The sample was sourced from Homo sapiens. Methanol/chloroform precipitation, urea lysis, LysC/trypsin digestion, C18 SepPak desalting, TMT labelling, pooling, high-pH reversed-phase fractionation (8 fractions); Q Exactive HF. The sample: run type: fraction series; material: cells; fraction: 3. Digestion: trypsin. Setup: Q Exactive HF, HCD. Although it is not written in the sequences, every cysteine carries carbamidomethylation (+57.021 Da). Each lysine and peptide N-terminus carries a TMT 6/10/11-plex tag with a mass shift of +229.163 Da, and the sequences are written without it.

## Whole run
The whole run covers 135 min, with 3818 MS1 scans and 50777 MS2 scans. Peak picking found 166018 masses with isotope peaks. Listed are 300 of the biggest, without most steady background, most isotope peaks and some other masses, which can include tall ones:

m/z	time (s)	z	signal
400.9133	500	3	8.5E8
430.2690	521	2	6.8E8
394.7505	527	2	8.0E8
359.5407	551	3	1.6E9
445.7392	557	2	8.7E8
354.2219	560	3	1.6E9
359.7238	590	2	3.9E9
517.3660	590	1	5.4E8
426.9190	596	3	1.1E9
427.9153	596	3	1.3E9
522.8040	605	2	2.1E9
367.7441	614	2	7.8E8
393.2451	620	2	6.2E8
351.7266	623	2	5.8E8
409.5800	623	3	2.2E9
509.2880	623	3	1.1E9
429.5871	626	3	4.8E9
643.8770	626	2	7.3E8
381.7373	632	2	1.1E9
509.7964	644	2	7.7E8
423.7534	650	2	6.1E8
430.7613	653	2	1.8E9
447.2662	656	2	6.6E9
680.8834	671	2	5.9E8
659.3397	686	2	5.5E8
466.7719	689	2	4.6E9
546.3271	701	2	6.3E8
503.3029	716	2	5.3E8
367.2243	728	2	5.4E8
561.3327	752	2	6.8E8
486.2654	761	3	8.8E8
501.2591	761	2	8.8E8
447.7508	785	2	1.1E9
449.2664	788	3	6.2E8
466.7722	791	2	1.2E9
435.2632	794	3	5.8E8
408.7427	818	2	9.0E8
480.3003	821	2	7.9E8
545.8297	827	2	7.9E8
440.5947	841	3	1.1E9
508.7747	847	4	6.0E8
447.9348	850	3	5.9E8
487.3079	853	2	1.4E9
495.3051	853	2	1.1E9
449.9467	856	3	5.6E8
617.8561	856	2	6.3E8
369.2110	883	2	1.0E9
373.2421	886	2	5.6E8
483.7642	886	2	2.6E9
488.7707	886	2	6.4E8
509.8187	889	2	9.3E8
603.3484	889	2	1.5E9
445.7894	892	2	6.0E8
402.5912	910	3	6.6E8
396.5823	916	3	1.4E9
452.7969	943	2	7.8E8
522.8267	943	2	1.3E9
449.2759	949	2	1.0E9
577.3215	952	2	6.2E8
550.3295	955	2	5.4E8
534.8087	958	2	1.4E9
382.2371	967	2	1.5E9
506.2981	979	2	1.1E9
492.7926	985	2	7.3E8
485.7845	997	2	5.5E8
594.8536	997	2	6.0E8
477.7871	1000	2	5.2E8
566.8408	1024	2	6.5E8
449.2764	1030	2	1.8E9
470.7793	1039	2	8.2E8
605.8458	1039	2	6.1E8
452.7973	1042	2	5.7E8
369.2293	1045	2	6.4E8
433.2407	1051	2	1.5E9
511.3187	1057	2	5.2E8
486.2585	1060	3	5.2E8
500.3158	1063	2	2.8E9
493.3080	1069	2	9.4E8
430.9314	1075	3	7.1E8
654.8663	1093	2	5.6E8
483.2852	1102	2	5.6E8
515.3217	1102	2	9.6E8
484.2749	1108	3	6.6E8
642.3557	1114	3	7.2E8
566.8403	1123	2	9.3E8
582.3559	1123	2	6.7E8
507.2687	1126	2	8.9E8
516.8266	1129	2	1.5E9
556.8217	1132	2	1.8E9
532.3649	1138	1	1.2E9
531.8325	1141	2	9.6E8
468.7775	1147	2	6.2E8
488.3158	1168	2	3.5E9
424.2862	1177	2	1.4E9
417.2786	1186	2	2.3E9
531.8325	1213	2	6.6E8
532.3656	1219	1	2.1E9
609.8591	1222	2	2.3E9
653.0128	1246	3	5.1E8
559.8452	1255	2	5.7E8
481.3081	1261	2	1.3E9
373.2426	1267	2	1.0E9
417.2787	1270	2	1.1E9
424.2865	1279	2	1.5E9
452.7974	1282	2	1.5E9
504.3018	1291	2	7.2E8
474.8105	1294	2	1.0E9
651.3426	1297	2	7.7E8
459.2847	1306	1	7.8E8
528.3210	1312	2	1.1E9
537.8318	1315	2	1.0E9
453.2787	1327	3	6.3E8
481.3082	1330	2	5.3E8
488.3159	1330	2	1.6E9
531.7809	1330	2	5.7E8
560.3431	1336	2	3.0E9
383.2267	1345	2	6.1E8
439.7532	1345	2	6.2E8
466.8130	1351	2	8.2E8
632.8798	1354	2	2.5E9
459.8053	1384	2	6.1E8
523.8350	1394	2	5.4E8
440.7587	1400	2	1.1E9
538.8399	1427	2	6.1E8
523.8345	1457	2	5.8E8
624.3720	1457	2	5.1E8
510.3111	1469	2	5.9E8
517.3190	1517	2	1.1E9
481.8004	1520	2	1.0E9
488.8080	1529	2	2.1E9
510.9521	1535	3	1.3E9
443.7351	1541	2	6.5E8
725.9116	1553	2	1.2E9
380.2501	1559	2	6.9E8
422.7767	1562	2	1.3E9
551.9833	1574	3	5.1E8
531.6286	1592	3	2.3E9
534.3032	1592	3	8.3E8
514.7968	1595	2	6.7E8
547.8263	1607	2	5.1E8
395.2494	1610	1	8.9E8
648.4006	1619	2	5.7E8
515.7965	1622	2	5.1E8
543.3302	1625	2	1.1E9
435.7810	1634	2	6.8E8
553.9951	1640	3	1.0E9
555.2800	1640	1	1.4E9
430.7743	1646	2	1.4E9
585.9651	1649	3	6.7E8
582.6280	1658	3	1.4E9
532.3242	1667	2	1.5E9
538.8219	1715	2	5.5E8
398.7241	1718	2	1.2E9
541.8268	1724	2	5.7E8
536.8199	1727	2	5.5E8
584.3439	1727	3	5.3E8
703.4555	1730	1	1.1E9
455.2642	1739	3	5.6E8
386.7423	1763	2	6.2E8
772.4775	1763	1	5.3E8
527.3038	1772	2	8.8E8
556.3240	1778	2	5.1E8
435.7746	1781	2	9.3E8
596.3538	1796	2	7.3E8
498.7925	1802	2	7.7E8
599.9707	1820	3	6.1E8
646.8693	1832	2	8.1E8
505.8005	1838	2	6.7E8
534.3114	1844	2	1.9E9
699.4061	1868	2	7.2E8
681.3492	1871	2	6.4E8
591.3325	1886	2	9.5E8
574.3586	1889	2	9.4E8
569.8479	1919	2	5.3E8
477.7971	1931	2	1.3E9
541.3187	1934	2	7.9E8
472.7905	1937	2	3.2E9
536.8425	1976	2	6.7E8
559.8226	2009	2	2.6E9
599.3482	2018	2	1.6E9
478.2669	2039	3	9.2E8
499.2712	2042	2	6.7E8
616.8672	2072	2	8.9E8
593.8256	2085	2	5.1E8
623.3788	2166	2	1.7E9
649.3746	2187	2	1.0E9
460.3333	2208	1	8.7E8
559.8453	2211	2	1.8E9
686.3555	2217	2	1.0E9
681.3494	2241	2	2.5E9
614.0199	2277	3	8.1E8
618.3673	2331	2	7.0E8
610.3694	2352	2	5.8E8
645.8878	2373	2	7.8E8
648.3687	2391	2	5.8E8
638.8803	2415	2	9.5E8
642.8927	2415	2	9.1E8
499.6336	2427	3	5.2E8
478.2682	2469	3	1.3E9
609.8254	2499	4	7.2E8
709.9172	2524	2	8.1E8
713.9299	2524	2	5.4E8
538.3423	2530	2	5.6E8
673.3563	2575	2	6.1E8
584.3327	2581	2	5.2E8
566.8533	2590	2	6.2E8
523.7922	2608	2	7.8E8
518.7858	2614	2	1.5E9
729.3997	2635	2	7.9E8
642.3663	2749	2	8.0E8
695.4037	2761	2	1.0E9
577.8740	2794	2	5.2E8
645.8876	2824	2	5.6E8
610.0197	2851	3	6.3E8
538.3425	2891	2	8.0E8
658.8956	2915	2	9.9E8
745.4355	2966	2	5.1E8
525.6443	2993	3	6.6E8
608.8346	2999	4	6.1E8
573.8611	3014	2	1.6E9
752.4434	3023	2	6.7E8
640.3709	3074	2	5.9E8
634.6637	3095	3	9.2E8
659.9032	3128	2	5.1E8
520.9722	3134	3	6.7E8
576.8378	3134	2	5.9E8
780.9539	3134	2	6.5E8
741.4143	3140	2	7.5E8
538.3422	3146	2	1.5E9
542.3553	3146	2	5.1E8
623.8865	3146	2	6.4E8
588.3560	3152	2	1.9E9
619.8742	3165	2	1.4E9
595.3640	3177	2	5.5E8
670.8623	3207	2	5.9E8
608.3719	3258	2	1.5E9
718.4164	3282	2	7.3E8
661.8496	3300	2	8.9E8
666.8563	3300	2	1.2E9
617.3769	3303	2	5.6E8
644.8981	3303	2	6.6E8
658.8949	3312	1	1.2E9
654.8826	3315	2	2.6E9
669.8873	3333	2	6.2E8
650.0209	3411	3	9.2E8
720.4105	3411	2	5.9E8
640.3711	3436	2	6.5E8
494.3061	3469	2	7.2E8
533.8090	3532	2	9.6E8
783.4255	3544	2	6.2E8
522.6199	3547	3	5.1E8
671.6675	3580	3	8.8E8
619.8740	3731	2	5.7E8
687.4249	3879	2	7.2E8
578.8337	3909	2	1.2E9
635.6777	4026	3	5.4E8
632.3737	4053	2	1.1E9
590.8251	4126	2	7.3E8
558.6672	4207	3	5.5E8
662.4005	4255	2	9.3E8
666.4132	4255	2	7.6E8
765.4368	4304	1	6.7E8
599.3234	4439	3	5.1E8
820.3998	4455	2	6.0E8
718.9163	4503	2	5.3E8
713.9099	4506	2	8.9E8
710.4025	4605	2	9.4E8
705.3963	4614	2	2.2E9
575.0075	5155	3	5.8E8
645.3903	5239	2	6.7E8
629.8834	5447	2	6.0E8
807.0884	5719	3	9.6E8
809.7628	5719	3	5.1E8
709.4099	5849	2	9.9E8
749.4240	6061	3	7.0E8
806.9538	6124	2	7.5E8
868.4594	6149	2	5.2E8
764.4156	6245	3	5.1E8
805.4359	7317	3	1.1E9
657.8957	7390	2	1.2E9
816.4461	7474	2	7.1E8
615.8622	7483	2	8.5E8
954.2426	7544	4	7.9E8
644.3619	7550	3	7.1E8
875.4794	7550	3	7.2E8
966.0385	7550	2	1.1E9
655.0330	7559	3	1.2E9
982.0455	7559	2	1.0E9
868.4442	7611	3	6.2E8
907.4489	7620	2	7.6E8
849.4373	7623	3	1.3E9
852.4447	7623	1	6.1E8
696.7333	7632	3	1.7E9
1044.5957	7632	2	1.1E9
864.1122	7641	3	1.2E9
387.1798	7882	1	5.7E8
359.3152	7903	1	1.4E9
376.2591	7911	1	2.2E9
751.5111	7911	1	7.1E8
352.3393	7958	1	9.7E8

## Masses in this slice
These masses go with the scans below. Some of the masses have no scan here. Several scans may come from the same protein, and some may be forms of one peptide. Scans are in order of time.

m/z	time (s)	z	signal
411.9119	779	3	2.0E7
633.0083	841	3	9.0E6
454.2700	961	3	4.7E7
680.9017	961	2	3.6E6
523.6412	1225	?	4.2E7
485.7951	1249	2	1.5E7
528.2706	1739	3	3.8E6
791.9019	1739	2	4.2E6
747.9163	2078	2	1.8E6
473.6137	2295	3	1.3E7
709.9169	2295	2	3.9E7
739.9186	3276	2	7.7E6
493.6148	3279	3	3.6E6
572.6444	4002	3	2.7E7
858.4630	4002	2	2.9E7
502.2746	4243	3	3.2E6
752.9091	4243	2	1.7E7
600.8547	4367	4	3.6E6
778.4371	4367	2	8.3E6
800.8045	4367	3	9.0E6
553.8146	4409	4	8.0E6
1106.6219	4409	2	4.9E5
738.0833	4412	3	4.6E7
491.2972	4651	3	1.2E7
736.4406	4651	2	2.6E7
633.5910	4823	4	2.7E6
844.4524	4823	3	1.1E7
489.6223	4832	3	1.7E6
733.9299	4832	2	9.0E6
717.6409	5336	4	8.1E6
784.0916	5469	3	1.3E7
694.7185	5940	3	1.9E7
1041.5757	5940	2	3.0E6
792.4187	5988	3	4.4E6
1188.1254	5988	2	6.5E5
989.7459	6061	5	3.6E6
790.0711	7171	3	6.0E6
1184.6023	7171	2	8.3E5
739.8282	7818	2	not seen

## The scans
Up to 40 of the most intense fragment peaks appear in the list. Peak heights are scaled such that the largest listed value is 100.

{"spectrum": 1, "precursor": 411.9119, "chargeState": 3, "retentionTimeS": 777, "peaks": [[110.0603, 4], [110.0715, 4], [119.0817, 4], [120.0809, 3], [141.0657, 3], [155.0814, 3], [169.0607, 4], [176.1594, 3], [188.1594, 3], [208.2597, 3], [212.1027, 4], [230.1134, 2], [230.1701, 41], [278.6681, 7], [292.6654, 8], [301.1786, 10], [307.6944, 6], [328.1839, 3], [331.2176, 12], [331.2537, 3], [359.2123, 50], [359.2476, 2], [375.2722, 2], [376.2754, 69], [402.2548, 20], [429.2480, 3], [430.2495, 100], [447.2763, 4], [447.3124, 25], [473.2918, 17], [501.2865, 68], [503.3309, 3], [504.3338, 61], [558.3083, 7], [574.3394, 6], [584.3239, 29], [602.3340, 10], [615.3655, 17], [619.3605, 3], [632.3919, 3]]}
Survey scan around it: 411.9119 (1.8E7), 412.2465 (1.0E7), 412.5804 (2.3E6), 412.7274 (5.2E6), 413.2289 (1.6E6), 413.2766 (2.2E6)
Candidate sequences:
1) EAATQGAK: 0.99
Assignments: y1 376.2754; y2 447.3124; y3 504.3338; y4 632.3919; b1 359.2123; b2 430.2495; b3 501.2865; b4 602.3340; y1-NH3 359.2476; y4-NH3 615.3655; b4-H2O 584.3239; a1 331.2176; a2 402.2548; a3 473.2918; a4 574.3394; int. TQ-H2O 212.1027; int. TQ 230.1134; cleaved tag 230.1701

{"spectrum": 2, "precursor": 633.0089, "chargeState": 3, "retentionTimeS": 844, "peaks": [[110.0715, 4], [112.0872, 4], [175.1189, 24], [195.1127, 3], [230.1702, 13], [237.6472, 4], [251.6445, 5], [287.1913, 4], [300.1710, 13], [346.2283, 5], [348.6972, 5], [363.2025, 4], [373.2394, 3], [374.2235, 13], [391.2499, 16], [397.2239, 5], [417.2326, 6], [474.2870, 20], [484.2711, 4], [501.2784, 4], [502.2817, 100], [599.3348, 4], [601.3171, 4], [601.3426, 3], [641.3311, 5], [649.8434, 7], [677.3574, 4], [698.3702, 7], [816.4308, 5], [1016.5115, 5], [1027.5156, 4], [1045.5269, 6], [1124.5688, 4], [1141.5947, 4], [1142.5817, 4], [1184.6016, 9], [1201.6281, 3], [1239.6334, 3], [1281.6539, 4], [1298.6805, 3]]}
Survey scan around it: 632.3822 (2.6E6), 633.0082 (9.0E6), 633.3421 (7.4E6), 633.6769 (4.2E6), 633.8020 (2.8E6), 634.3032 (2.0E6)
Candidate sequences:
1) GSQPPPAAESQSSLRR: 0.90
Assignments: y1 175.1189; y7++ 417.2326; y11 1201.6281; y11++ 601.3171; y12 1298.6805; y12++ 649.8434; y13++ 698.3702; b1 287.1913; b2 374.2235; b3 502.2817; b4 599.3348; y5-NH3 601.3426; y7-NH3 816.4308; y9-NH3 1016.5115; y11-NH3 1184.6016; y12-NH3 1281.6539; y12-NH3++ 641.3311; b3-H2O 484.2711; a2 346.2283; a3 474.2870; int. PP 195.1127; int. PPPA 363.2025; immonium R-NH3 112.0872; cleaved tag 230.1702

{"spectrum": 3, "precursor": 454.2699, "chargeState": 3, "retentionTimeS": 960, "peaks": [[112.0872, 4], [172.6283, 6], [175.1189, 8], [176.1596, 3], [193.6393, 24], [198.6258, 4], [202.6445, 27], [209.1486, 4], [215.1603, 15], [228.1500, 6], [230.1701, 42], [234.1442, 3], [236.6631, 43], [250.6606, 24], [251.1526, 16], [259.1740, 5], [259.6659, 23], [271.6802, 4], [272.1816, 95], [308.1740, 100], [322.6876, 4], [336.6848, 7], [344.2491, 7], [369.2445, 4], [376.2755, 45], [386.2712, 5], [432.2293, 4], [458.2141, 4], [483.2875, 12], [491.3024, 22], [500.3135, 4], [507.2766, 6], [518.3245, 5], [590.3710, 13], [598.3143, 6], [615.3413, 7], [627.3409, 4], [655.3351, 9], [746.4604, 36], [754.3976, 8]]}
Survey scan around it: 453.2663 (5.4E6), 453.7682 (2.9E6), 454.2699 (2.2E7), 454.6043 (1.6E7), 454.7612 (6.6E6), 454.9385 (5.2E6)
Candidate sequences: none found

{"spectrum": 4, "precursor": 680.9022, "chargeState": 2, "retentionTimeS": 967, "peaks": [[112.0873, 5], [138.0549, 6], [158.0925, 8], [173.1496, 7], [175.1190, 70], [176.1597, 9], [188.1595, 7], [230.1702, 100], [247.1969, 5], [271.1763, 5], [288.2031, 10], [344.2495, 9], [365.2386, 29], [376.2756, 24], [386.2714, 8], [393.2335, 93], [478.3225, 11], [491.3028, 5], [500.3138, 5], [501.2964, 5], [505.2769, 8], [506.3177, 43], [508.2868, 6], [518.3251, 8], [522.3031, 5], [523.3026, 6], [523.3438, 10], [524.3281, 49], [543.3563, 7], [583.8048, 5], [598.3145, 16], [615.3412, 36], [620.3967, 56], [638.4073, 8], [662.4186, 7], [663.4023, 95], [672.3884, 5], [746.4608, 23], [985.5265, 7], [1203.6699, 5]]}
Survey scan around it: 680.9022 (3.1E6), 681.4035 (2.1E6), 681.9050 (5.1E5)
Candidate sequences: unassigned

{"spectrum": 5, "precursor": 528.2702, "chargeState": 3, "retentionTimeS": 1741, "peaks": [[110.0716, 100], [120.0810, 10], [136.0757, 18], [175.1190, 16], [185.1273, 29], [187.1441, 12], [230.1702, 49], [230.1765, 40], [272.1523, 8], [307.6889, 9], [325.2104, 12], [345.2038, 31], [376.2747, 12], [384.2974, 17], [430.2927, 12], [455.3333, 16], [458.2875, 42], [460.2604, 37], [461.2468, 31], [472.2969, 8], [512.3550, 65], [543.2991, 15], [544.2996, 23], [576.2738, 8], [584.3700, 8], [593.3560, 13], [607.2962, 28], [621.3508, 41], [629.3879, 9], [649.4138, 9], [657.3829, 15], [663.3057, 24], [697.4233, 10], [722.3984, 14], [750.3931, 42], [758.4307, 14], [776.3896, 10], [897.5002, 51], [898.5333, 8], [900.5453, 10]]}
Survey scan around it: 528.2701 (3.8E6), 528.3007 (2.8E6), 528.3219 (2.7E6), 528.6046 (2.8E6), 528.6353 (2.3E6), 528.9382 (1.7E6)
Candidate sequences:
1) TEM(+15.99)VTISDASQR: 0.99
Assignments: y1 175.1190; y4 461.2468; y5 576.2738; y6 663.3057; y7 776.3896; b2 460.2604; b3 607.2962; b3-CH4SO 543.2991; cleaved tag 230.1702

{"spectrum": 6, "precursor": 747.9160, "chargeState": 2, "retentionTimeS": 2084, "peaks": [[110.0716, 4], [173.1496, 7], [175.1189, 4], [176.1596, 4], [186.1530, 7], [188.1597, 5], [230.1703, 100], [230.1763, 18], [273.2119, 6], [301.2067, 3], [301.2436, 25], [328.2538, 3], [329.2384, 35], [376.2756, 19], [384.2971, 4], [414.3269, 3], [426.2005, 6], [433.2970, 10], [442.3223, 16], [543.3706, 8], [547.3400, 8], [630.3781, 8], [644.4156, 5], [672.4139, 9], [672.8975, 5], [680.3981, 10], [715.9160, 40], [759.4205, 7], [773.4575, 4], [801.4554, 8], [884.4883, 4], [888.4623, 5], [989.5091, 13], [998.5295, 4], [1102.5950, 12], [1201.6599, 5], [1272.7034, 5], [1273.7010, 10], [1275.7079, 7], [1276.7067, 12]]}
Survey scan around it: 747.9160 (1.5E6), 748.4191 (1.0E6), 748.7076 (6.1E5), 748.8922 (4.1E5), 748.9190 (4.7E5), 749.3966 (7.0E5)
Candidate sequences:
1) VITEEM(+15.99)NGK: 0.99
Assignments: y1 376.2756; y2 433.2970; y3 547.3400; b1 329.2384; b2 442.3223; b3 543.3706; b4 672.4139; b5 801.4554; y4-CH4SO 630.3781; y5-CH4SO 759.4205; y6-CH4SO 888.4623; y7-CH4SO 989.5091; y8-CH4SO 1102.5950; b6-CH4SO 884.4883; b7-CH4SO 998.5295; a1 301.2436; a2 414.3269; a4 644.4156; a5 773.4575; prec-CH4SO++ 715.9160; cleaved tag 230.1703

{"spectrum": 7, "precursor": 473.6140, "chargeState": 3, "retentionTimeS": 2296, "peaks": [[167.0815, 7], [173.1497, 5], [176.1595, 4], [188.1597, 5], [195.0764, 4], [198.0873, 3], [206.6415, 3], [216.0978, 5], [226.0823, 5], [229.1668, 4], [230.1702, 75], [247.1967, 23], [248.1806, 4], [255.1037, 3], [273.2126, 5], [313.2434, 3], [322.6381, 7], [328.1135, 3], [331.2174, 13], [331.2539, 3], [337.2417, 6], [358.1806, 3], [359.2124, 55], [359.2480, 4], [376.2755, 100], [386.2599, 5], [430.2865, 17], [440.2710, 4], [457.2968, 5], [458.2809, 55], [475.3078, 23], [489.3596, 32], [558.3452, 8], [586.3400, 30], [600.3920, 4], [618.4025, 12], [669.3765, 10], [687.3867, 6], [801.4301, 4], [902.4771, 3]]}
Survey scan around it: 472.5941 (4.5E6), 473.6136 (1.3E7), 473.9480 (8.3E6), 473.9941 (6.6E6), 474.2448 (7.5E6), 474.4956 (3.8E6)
Candidate sequences:
1) EVQTNELK: 0.99
Assignments: y1 376.2755; y2 489.3596; y3 618.4025; b1 359.2124; b2 458.2809; b3 586.3400; b4 687.3867; b5 801.4301; y1-NH3 359.2480; y3-H2O 600.3920; b2-H2O 440.2710; b4-H2O 669.3765; a1 331.2174; a2 430.2865; a3 558.3452; int. TN-H2O 198.0873; int. TN 216.0978; cleaved tag 230.1702

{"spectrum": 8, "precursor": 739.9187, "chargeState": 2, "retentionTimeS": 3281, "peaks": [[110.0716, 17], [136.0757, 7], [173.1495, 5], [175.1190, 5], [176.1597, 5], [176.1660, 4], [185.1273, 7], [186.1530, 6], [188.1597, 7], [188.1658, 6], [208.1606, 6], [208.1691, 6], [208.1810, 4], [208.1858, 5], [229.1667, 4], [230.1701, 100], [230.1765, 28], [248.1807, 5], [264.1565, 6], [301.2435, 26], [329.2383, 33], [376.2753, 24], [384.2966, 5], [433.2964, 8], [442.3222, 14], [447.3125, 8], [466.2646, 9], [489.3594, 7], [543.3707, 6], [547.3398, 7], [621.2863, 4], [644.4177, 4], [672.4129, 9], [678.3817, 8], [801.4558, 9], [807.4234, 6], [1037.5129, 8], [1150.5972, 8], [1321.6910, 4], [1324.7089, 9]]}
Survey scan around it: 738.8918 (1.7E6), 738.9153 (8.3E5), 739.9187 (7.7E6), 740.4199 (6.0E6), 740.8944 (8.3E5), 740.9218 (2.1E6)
Against scan 6, the neutral mass is about 15.99 Da lighter. Recurring here: scan 6's b1, b2, b3, b4, b5, y1, y2 and y3.
Candidate sequences:
1) VITEEMNGK: 0.99
Assignments: y1 376.2753; y2 433.2964; y3 547.3398; y4 678.3817; y5 807.4234; y7 1037.5129; y8 1150.5972; b1 329.2383; b2 442.3222; b3 543.3707; b4 672.4129; b5 801.4558; a1 301.2435; a4 644.4177; cleaved tag 230.1701

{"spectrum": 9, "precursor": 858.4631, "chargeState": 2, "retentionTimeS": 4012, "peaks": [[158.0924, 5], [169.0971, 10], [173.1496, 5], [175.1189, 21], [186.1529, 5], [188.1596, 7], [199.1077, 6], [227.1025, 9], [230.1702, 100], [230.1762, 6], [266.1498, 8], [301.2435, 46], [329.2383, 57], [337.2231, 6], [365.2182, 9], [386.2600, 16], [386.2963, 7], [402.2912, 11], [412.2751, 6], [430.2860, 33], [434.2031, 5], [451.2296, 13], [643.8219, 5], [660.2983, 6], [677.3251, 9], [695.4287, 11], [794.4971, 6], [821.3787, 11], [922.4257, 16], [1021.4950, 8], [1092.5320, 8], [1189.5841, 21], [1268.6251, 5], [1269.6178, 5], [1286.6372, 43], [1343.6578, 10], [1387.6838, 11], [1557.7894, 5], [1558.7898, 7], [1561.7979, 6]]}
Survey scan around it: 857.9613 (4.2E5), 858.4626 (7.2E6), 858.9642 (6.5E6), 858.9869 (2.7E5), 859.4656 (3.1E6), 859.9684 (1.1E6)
Candidate sequences:
1) VTPPAVTGSPEFER: 0.99
Assignments: y1 175.1189; y3 451.2296; y5 677.3251; y7 821.3787; y8 922.4257; y9 1021.4950; y10 1092.5320; y11 1189.5841; y12 1286.6372; y12++ 643.8219; y13 1387.6838; b1 329.2383; b2 430.2860; b5 695.4287; b6 794.4971; y1-NH3 158.0924; y3-NH3 434.2031; y5-NH3 660.2983; y12-H2O 1268.6251; y12-NH3 1269.6178; b2-H2O 412.2751; a1 301.2435; a2 402.2912; int. PA 169.0971; int. TP 199.1077; int. PE 227.1025; int. PPA 266.1498; int. PPAV 365.2182; cleaved tag 230.1702

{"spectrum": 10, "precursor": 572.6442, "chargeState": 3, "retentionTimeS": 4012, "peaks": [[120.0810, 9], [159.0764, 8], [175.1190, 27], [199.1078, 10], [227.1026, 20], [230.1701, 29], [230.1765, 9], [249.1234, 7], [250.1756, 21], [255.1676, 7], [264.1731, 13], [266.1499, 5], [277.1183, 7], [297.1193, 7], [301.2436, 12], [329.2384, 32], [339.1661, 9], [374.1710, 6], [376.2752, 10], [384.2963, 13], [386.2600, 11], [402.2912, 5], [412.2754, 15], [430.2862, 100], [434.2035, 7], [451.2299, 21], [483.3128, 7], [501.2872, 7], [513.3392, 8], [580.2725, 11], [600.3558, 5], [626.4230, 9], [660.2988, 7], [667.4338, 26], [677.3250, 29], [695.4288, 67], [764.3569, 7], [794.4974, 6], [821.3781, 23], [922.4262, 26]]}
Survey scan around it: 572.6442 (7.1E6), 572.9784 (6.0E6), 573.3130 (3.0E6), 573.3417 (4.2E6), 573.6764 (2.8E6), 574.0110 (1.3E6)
Same neutral mass as scan 9, in a different charge state and at about the same time. Shared peaks include scan 9's b2, b5, b6, y1, y3, y5, y7 and y8.
Candidate sequences:
1) VTPPAVTGSPEFER: 0.99
Assignments: y1 175.1190; y3 451.2299; y4 580.2725; y5 677.3250; y5++ 339.1661; y6 764.3569; y7 821.3781; y8 922.4262; b1 329.2384; b2 430.2862; b5 695.4288; b6 794.4974; y3-NH3 434.2035; y5-NH3 660.2988; y6-NH3++ 374.1710; b2-H2O 412.2754; a1 301.2436; a2 402.2912; a5 667.4338; int. TG 159.0764; int. TP 199.1078; int. PE 227.1026; int. EF-CO 249.1234; int. PPA 266.1499; int. EF 277.1183; immonium F 120.0810; cleaved tag 230.1701

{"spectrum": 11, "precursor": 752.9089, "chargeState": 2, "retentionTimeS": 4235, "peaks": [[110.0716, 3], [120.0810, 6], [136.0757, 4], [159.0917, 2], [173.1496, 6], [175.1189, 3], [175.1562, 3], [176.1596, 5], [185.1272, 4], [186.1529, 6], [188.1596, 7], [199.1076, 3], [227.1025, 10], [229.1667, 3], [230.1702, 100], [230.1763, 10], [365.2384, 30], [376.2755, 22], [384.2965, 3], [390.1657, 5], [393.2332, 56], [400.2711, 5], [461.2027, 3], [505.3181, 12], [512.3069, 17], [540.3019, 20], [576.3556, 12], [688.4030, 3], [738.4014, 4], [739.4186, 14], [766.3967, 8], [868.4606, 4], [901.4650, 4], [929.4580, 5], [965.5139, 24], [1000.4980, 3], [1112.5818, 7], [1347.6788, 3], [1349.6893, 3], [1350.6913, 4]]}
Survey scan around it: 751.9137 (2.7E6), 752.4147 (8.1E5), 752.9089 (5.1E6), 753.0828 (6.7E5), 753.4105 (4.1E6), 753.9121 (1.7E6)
Candidate sequences:
1) YFPEYAEK: 0.99
Assignments: y1 376.2755; y2 505.3181; y3 576.3556; y4 739.4186; y5 868.4606; y6 965.5139; y7 1112.5818; b1 393.2332; b2 540.3019; b4 766.3967; b5 929.4580; b6 1000.4980; a1 365.2384; a2 512.3069; a4 738.4014; a5 901.4650; int. PE-CO 199.1076; int. PE 227.1025; int. PEY 390.1657; int. PEYA 461.2027; immonium F 120.0810; immonium Y 136.0757; cleaved tag 230.1702

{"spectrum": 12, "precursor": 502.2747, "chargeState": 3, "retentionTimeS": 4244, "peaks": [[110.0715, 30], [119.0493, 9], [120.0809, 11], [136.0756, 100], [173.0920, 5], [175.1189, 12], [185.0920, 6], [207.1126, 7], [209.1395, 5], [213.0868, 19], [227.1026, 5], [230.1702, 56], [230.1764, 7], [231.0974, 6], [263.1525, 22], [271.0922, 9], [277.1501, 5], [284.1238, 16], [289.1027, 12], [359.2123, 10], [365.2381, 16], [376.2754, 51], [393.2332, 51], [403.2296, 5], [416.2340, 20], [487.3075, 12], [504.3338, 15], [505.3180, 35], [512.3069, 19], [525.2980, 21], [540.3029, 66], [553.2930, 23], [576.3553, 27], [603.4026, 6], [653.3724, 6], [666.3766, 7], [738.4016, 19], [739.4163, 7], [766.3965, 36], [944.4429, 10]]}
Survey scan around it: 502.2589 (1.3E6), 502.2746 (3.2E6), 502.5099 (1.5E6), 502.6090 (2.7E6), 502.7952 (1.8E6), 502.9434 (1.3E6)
Same neutral mass as scan 11, in a different charge state and at about the same time. The peaks in common include scan 11's b1, b2, b4, y1, y2, y3 and y4.
Candidate sequences:
1) YFPEYAEK: 0.99
Assignments: y1 376.2754; y2 505.3180; y3 576.3553; y4 739.4163; b1 393.2332; b2 540.3029; b4 766.3965; y2-H2O 487.3075; a1 365.2381; a2 512.3069; a4 738.4016; int. PE 227.1026; immonium F 120.0809; immonium Y 136.0756; cleaved tag 230.1702

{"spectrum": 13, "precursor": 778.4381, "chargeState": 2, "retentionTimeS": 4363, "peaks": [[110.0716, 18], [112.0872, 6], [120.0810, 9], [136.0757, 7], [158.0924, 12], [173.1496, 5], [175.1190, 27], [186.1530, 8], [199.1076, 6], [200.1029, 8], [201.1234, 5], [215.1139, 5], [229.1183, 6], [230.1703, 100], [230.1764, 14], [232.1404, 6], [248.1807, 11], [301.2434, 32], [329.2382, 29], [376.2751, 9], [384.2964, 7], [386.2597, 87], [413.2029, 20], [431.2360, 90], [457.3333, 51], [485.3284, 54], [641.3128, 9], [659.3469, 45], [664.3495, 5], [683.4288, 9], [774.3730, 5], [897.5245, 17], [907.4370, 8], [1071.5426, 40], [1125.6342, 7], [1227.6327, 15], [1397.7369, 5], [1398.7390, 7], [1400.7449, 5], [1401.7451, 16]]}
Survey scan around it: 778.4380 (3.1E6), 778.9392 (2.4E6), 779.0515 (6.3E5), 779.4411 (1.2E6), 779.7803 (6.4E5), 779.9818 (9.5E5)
Candidate sequences:
1) VGVPTVDLDAQGR: 0.99
Assignments: y1 175.1190; y2 232.1404; y4 431.2360; y6 659.3469; y7 774.3730; y10 1071.5426; y12 1227.6327; b1 329.2382; b2 386.2597; b3 485.3284; b5 683.4288; b7 897.5245; b9 1125.6342; y1-NH3 158.0924; y2-NH3 215.1139; a1 301.2434; a3 457.3333; int. PT 199.1076; int. AQ 200.1029; int. TV 201.1234; int. DL 229.1183; int. PTVD 413.2029; int. PTVDLD 641.3128; immonium R-NH3 112.0872; cleaved tag 230.1703

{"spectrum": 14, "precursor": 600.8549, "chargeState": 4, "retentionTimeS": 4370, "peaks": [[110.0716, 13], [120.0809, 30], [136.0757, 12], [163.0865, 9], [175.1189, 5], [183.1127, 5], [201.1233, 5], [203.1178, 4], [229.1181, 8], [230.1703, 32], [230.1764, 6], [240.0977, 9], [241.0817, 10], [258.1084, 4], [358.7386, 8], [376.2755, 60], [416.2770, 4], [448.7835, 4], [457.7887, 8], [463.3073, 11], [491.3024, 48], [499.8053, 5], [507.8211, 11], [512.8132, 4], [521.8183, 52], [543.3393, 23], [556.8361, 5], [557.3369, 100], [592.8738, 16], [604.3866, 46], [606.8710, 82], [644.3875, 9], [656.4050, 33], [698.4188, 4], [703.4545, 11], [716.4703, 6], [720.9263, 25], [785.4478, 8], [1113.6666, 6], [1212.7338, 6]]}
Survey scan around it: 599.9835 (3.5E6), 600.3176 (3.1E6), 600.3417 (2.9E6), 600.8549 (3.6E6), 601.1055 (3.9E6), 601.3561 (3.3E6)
Candidate sequences:
1) KEPTQAVVEEQVLDK: 0.99
Assignments: y1 376.2755; y2 491.3024; y3 604.3866; y4 703.4545; b2 716.4703; b2++ 358.7386; b4++ 457.7887; b5++ 521.8183; b6 1113.6666; b6++ 557.3369; b7 1212.7338; b7++ 606.8710; b8++ 656.4050; b9++ 720.9263; b10++ 785.4478; b4-H2O++ 448.7835; b5-H2O++ 512.8132; int. VE-CO 201.1233; int. VE 229.1181; int. EQ-H2O 240.0977; int. EQ 258.1084; cleaved tag 230.1703

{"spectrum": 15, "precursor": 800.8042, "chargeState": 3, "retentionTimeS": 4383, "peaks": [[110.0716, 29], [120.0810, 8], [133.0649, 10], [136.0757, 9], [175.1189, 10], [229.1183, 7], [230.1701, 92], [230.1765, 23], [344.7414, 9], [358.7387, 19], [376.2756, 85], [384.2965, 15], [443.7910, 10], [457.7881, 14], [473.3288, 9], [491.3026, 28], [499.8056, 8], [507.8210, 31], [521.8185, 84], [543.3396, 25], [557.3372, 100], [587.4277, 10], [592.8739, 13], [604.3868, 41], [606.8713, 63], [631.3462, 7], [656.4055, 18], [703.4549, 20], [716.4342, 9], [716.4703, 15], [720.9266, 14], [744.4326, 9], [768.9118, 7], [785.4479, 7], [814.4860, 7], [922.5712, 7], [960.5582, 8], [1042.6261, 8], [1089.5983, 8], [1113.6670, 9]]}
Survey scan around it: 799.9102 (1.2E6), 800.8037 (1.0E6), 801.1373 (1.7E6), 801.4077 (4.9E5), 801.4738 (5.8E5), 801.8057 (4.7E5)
Same neutral mass as scan 14, at another charge and at about the same time. Shared peaks include that scan's b7++, b8++, b9++, b10++, y1, y2, y3 and y4.
Candidate sequences:
1) KEPTQAVVEEQVLDK: 0.99
Assignments: y1 376.2756; y2 491.3026; y3 604.3868; y4 703.4549; y6 960.5582; y7 1089.5983; b1 587.4277; b2 716.4703; b2++ 358.7387; b4++ 457.7881; b5 1042.6261; b5++ 521.8185; b6 1113.6670; b6++ 557.3372; b7++ 606.8713; b8++ 656.4055; b9++ 720.9266; b10++ 785.4479; y5-NH3 814.4860; int. VE 229.1183; cleaved tag 230.1701

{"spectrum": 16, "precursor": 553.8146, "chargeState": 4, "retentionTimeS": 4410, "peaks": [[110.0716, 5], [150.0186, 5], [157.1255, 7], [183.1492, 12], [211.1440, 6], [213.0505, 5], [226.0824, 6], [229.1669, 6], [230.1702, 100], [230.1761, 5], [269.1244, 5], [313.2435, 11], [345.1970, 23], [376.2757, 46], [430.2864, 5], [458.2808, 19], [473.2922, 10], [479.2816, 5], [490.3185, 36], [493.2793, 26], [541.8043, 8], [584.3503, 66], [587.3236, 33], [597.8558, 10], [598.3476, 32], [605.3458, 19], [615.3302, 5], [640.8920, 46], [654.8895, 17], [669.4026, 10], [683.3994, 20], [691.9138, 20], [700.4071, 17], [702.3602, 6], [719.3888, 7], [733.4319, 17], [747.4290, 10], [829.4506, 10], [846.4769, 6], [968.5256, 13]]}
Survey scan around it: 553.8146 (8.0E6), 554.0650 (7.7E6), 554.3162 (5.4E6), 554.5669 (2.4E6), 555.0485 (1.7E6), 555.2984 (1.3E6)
Candidate sequences:
1) DLEIERPILGQNDNK: 0.99
Assignments: y1 376.2757; y2 490.3185; y3 605.3458; y4 719.3888; b1 345.1970; b2 458.2808; b3 587.3236; b4 700.4071; b5 829.4506; b6++ 493.2793; b7++ 541.8043; b8++ 598.3476; b9++ 654.8895; b10++ 683.3994; b11++ 747.4290; y2-NH3 473.2922; y4-NH3 702.3602; b6-NH3 968.5256; a2 430.2864; int. PI-CO 183.1492; int. PI 211.1440; cleaved tag 230.1702

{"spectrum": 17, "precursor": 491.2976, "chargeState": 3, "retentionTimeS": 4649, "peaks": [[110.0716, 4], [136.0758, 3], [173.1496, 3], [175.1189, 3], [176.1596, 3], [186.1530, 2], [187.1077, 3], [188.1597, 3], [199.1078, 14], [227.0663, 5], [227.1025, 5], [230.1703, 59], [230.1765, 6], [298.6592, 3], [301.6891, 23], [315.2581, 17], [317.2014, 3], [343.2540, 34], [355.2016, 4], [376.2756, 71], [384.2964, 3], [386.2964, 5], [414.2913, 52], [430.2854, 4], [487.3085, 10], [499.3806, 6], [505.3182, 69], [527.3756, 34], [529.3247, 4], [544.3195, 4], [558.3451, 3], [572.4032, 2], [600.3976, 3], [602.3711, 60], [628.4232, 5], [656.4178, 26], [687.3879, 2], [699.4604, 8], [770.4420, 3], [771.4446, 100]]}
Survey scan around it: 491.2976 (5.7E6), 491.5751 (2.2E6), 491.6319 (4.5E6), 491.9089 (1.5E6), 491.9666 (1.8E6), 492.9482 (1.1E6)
Candidate sequences:
1) IALEDVPEK: 0.99
Assignments: y1 376.2756; y2 505.3182; y3 602.3711; y3++ 301.6891; b1 343.2540; b2 414.2913; b3 527.3756; b4 656.4178; b5 771.4446; y2-H2O 487.3085; a1 315.2581; a2 386.2964; a3 499.3806; a4 628.4232; int. PE-CO 199.1078; int. PE 227.1025; cleaved tag 230.1703

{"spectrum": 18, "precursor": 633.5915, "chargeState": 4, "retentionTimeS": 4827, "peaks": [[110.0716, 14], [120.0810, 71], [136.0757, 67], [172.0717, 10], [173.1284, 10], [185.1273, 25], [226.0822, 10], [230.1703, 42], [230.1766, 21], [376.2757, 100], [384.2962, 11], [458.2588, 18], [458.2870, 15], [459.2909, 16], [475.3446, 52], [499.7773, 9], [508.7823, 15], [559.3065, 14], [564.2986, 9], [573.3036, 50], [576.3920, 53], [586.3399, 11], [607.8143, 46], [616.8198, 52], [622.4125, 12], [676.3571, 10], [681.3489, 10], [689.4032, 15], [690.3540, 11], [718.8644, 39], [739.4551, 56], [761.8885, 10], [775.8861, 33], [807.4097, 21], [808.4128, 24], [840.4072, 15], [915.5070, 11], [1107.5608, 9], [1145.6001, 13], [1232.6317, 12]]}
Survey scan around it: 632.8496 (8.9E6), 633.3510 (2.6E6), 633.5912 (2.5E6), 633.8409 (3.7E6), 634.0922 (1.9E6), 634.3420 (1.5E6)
Candidate sequences:
1) RLEASETESFGNEIYTVK: 0.99
Assignments: y1 376.2757; y2 475.3446; y3 576.3920; y4 739.4551; b6 915.5070; b6++ 458.2588; b7++ 508.7823; b8 1145.6001; b8++ 573.3036; b9 1232.6317; b9++ 616.8198; b10++ 690.3540; b11++ 718.8644; b12++ 775.8861; b13++ 840.4072; b7-H2O++ 499.7773; b8-H2O++ 564.2986; b9-H2O++ 607.8143; b10-H2O++ 681.3489; int. GN 172.0717; immonium F 120.0810; immonium Y 136.0757; cleaved tag 230.1703

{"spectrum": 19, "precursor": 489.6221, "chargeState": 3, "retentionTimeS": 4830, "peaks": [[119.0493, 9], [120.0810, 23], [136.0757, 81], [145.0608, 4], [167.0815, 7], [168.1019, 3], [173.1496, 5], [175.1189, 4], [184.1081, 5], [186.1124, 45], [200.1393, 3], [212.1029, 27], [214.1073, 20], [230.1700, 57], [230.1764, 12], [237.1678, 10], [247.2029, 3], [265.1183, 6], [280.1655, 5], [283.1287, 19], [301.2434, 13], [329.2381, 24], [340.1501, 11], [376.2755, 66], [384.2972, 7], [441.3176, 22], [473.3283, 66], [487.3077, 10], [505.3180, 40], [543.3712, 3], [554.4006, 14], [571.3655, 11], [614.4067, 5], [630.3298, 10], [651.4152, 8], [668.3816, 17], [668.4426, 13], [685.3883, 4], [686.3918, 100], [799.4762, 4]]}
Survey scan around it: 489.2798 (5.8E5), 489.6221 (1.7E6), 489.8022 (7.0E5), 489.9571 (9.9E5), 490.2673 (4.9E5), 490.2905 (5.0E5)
Candidate sequences:
1) VIEDIYEK: 0.99
Assignments: y1 376.2755; y2 505.3180; y3 668.3816; b1 329.2381; b3 571.3655; b4 686.3918; b5 799.4762; y2-H2O 487.3077; a1 301.2434; a3 543.3712; immonium Y 136.0757; cleaved tag 230.1700

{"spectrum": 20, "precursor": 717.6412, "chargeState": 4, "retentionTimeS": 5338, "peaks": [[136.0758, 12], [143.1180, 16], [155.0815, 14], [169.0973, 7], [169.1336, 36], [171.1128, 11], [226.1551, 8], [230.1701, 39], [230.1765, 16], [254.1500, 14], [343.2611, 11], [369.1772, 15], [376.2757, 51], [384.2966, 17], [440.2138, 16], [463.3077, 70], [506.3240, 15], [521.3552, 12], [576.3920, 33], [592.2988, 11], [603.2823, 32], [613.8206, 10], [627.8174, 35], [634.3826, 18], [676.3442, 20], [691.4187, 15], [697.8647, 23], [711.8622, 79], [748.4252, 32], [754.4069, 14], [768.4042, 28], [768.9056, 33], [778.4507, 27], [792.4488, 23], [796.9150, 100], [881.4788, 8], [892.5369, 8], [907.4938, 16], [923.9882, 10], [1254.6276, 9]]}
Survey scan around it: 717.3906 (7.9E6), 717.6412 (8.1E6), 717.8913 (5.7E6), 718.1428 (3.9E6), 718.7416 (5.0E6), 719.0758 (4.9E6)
Candidate sequences:
1) EEDARPNAAAPALGPVGLESDLSK isolated at M+2: 0.99
Assignments: y1 376.2757; y2 463.3077; y3 576.3920; y4 691.4187; y5 778.4507; y6 907.4938; b3 603.2823; b9++ 592.2988; b10 1254.6276; b10++ 627.8174; b11++ 676.3442; b12++ 711.8622; b13++ 768.4042; b14++ 796.9150; int. LG-CO 143.1180; int. GP 155.0815; int. AP 169.0973; int. LG 171.1128; int. GPV 254.1500; cleaved tag 230.1701; b13++ isotope 768.9056

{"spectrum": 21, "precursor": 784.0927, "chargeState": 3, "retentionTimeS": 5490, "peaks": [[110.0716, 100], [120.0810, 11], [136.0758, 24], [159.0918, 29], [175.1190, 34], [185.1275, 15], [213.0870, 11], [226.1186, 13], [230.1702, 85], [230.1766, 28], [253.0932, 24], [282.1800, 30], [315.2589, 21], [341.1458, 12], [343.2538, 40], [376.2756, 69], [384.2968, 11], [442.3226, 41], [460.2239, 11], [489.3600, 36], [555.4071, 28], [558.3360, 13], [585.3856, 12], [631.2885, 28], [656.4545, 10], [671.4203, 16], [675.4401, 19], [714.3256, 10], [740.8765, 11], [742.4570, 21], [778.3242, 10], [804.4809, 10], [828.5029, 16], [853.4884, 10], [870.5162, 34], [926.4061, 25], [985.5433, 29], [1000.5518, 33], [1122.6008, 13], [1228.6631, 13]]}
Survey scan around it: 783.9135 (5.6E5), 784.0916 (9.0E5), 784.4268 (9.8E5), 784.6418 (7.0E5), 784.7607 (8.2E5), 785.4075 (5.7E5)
Candidate sequences:
1) IVITGDGDIDHDQALAQAIR: 0.99
Assignments: y1 175.1190; y5 558.3360; y6 671.4203; y7 742.4570; y8 870.5162; y9 985.5433; y10 1122.6008; b1 343.2538; b2 442.3226; b3 555.4071; b4 656.4545; b6 828.5029; b8 1000.5518; b10 1228.6631; b12++ 740.8765; y8-NH3 853.4884; a1 315.2589; int. AL 185.1275; int. DH 253.0932; immonium H 110.0716; cleaved tag 230.1702

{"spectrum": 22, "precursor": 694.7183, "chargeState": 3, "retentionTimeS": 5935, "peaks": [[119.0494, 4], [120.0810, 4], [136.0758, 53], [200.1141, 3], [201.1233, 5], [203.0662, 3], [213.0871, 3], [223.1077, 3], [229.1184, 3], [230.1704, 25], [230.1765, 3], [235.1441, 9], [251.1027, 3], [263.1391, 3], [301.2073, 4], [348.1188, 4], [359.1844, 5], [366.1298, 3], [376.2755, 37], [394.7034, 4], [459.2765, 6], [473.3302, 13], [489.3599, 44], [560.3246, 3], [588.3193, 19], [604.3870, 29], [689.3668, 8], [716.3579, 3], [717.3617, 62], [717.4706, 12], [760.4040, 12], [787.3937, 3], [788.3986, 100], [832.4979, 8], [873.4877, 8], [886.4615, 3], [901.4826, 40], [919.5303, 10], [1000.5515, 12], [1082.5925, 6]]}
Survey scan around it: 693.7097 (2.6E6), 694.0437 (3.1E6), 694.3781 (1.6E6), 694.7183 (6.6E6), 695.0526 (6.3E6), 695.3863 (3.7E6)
Candidate sequences:
1) AGTEEAIVYSDIDLK: 0.99
Assignments: y1 376.2755; y2 489.3599; y3 604.3870; y4 717.4706; y5 832.4979; y6 919.5303; y7 1082.5925; b1 301.2073; b3 459.2765; b4 588.3193; b5 717.3617; b6 788.3986; b7 901.4826; b8 1000.5515; a4 560.3246; a5 689.3668; a6 760.4040; a7 873.4877; int. DI-CO 201.1233; int. SD 203.0662; int. YS-CO 223.1077; int. DI 229.1184; int. VY-CO 235.1441; int. YS 251.1027; int. VY 263.1391; int. YSD-H2O 348.1188; int. YSD 366.1298; immonium Y 136.0758; cleaved tag 230.1704

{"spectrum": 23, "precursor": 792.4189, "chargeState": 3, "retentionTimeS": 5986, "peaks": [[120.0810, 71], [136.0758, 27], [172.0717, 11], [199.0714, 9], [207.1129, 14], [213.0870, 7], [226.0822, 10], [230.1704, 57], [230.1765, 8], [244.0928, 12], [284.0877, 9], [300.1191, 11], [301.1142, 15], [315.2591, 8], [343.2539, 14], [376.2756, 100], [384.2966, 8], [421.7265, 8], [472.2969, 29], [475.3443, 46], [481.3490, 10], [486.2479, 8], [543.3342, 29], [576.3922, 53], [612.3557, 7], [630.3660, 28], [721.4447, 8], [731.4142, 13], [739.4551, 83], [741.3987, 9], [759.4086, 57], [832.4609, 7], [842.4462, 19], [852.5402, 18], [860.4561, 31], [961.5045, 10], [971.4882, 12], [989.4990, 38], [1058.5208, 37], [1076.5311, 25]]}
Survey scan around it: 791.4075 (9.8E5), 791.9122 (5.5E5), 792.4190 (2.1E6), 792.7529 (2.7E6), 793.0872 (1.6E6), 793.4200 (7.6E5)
Against scan 18, the neutral mass is about 156.10 Da lighter. Shared peaks include scan 18's y1, y2, y3 and y4. Moved by the same mass: scan 18's b6 to 759.4086 (b5 here), b8 to 989.4990 (b7 here), b9 to 1076.5311 (b8 here).
Candidate sequences:
1) LEASETESFGNEIYTVK: 0.99
Assignments: y1 376.2756; y2 475.3443; y3 576.3922; y4 739.4551; y5 852.5402; b1 343.2539; b2 472.2969; b3 543.3342; b4 630.3660; b5 759.4086; b6 860.4561; b7 989.4990; b8 1076.5311; y4-H2O 721.4447; b4-H2O 612.3557; b5-H2O 741.3987; b6-H2O 842.4462; b7-H2O 971.4882; b8-H2O 1058.5208; a1 315.2591; a5 731.4142; a6 832.4609; a7 961.5045; int. GN 172.0717; int. NE-H2O 226.0822; int. NE 244.0928; int. GNE 301.1142; immonium F 120.0810; immonium Y 136.0758; cleaved tag 230.1704

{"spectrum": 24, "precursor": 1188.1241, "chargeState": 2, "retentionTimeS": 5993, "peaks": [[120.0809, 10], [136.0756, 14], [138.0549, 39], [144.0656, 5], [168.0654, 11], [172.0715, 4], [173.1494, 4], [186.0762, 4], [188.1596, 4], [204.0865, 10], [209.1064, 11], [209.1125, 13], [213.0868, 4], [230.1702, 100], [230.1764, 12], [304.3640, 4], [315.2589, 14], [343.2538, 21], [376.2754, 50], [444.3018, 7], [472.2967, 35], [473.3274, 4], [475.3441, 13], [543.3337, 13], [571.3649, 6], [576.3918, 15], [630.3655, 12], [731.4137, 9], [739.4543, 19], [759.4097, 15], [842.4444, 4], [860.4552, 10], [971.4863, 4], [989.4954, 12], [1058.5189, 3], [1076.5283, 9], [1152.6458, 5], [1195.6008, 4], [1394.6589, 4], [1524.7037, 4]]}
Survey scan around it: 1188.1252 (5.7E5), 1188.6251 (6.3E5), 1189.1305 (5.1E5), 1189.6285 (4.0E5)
Same neutral mass as scan 23, at another charge and at about the same time. Recurring here: that scan's b5, b6, b7, b8, y1, y2, y3 and y4.
Candidate sequences:
1) LEASETESFGNEIYTVK: 0.99
Assignments: y1 376.2754; y2 475.3441; y3 576.3918; y4 739.4543; y8 1152.6458; b1 343.2538; b2 472.2967; b3 543.3337; b4 630.3655; b5 759.4097; b6 860.4552; b7 989.4954; b8 1076.5283; b11 1394.6589; b6-H2O 842.4444; b7-H2O 971.4863; b8-H2O 1058.5189; a1 315.2589; a2 444.3018; a5 731.4137; int. GN 172.0715; immonium F 120.0809; immonium Y 136.0756; cleaved tag 230.1702

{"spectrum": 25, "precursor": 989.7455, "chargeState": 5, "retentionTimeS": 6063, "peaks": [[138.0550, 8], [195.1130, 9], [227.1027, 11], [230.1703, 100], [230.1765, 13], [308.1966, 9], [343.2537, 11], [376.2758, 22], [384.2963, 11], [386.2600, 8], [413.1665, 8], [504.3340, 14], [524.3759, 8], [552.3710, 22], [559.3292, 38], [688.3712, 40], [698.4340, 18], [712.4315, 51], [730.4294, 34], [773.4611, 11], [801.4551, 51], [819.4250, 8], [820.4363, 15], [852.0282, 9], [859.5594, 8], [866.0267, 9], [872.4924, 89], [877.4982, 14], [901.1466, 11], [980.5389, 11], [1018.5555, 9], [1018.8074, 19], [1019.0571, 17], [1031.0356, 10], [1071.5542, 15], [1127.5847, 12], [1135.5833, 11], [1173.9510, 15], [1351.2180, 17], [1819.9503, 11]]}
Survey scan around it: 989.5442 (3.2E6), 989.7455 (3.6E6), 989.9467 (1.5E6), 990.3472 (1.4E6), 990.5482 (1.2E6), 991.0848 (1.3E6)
Candidate sequences: unknown

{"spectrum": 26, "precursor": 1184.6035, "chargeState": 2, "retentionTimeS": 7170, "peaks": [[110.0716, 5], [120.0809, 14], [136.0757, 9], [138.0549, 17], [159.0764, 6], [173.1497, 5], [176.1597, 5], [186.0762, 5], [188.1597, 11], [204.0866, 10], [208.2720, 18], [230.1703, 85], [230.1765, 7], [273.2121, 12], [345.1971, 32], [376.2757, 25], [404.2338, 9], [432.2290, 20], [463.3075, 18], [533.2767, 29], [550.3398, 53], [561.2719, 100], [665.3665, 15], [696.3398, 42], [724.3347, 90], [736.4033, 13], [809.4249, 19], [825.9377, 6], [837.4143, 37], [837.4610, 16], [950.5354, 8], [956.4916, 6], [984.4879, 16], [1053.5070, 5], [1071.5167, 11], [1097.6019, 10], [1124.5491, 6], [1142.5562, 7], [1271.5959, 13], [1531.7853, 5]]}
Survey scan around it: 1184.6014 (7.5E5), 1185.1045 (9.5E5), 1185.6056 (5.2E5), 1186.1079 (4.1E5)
Candidate sequences:
1) DSEYIFSAEFITADSSK: 0.99
Assignments: y1 376.2757; y2 463.3075; y3 550.3398; y4 665.3665; y5 736.4033; y7 950.5354; y8 1097.6019; y12 1531.7853; b1 345.1971; b2 432.2290; b3 561.2719; b4 724.3347; b5 837.4143; b6 984.4879; b7 1071.5167; b8 1142.5562; b9 1271.5959; b7-H2O 1053.5070; b8-H2O 1124.5491; a2 404.2338; a3 533.2767; a4 696.3398; a5 809.4249; a6 956.4916; int. SA 159.0764; immonium F 120.0809; immonium Y 136.0757; cleaved tag 230.1703

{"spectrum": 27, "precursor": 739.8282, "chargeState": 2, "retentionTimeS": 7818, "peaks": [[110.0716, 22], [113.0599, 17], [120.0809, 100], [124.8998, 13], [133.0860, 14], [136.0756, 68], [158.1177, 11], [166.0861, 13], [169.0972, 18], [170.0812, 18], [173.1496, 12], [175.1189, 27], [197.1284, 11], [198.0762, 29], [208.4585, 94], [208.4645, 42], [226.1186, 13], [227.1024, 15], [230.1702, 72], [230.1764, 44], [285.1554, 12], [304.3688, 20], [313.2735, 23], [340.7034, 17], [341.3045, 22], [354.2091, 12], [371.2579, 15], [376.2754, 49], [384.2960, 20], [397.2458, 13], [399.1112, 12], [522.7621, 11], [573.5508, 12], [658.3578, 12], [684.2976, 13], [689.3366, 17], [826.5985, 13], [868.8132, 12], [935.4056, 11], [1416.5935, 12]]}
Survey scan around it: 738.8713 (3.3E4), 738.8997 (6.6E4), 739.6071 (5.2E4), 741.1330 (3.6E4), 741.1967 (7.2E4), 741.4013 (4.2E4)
Candidate sequences: none found

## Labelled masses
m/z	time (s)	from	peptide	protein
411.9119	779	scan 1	EAATQGAK	NIT2
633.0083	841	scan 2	GSQPPPAAESQSSLRR	EPB41L2
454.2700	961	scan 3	not assigned	-
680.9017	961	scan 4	not assigned	-
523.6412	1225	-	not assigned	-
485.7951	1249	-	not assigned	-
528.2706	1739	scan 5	TEM(+15.99)VTISDASQR	EPB41L2
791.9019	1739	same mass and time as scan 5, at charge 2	TEM(+15.99)VTISDASQR	EPB41L2
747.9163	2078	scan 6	VITEEM(+15.99)NGK	EPB41L2
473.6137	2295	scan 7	EVQTNELK	EPB41L2
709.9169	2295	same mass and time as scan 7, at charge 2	EVQTNELK	EPB41L2
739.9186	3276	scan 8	VITEEMNGK	EPB41L2
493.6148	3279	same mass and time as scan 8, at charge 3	VITEEMNGK	EPB41L2
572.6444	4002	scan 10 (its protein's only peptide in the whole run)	VTPPAVTGSPEFER	MGST2 (rests on one peptide)
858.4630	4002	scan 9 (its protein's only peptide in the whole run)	VTPPAVTGSPEFER	MGST2 (rests on one peptide)
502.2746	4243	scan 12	YFPEYAEK	NIT2
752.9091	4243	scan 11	YFPEYAEK	NIT2
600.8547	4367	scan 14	KEPTQAVVEEQVLDK	EPB41L2
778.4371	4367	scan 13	VGVPTVDLDAQGR	AQR
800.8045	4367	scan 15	KEPTQAVVEEQVLDK	EPB41L2
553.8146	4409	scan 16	DLEIERPILGQNDNK	NDRG3
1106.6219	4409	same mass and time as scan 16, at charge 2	DLEIERPILGQNDNK	NDRG3
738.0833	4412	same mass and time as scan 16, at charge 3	DLEIERPILGQNDNK	NDRG3
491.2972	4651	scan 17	IALEDVPEK	RNMT
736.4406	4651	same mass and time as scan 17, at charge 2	IALEDVPEK	RNMT
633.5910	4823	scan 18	RLEASETESFGNEIYTVK	RNMT
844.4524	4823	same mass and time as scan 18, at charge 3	RLEASETESFGNEIYTVK	RNMT
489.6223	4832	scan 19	VIEDIYEK	AQR
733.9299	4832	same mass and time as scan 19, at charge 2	VIEDIYEK	AQR
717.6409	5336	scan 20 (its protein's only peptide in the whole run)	EEDARPNAAAPALGPVGLESDLSK isolated at M+2	ARHGAP27 (rests on one peptide)
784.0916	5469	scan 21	IVITGDGDIDHDQALAQAIR	EPB41L2
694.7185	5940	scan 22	AGTEEAIVYSDIDLK	NIT2
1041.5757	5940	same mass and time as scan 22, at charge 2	AGTEEAIVYSDIDLK	NIT2
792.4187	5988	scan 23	LEASETESFGNEIYTVK	RNMT
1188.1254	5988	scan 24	LEASETESFGNEIYTVK	RNMT
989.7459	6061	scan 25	not assigned	-
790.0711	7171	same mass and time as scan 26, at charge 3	DSEYIFSAEFITADSSK	RNMT
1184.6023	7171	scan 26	DSEYIFSAEFITADSSK	RNMT
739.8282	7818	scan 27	not assigned	-

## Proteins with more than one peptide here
- Scans 1, 11, 12 and 22: 3 peptides of Omega-amidase NIT2 (NIT2, Q9NQR4). These scans cover residues 30-37, 53-60 and 235-249 of its 276 residues.
- Scans 2, 5, 6, 7, 8, 14, 15 and 21: 6 peptides of Band 4.1-like protein 2 (EPB41L2, O43491). These scans cover residues 46-61, 100-114, 196-203, 704-712, 875-886 and 958-977 of its 1005 residues.
- Scans 13 and 19: 2 peptides of RNA helicase aquarius (AQR, O60306). These scans cover residues 45-52 and 1126-1138 of its 1485 residues.
- Scans 17, 18, 23, 24 and 26: 4 peptides of mRNA cap guanine-N(7) methyltransferase (RNMT, O43148). These scans cover residues 129-137, 248-264 and 327-344 of its 476 residues.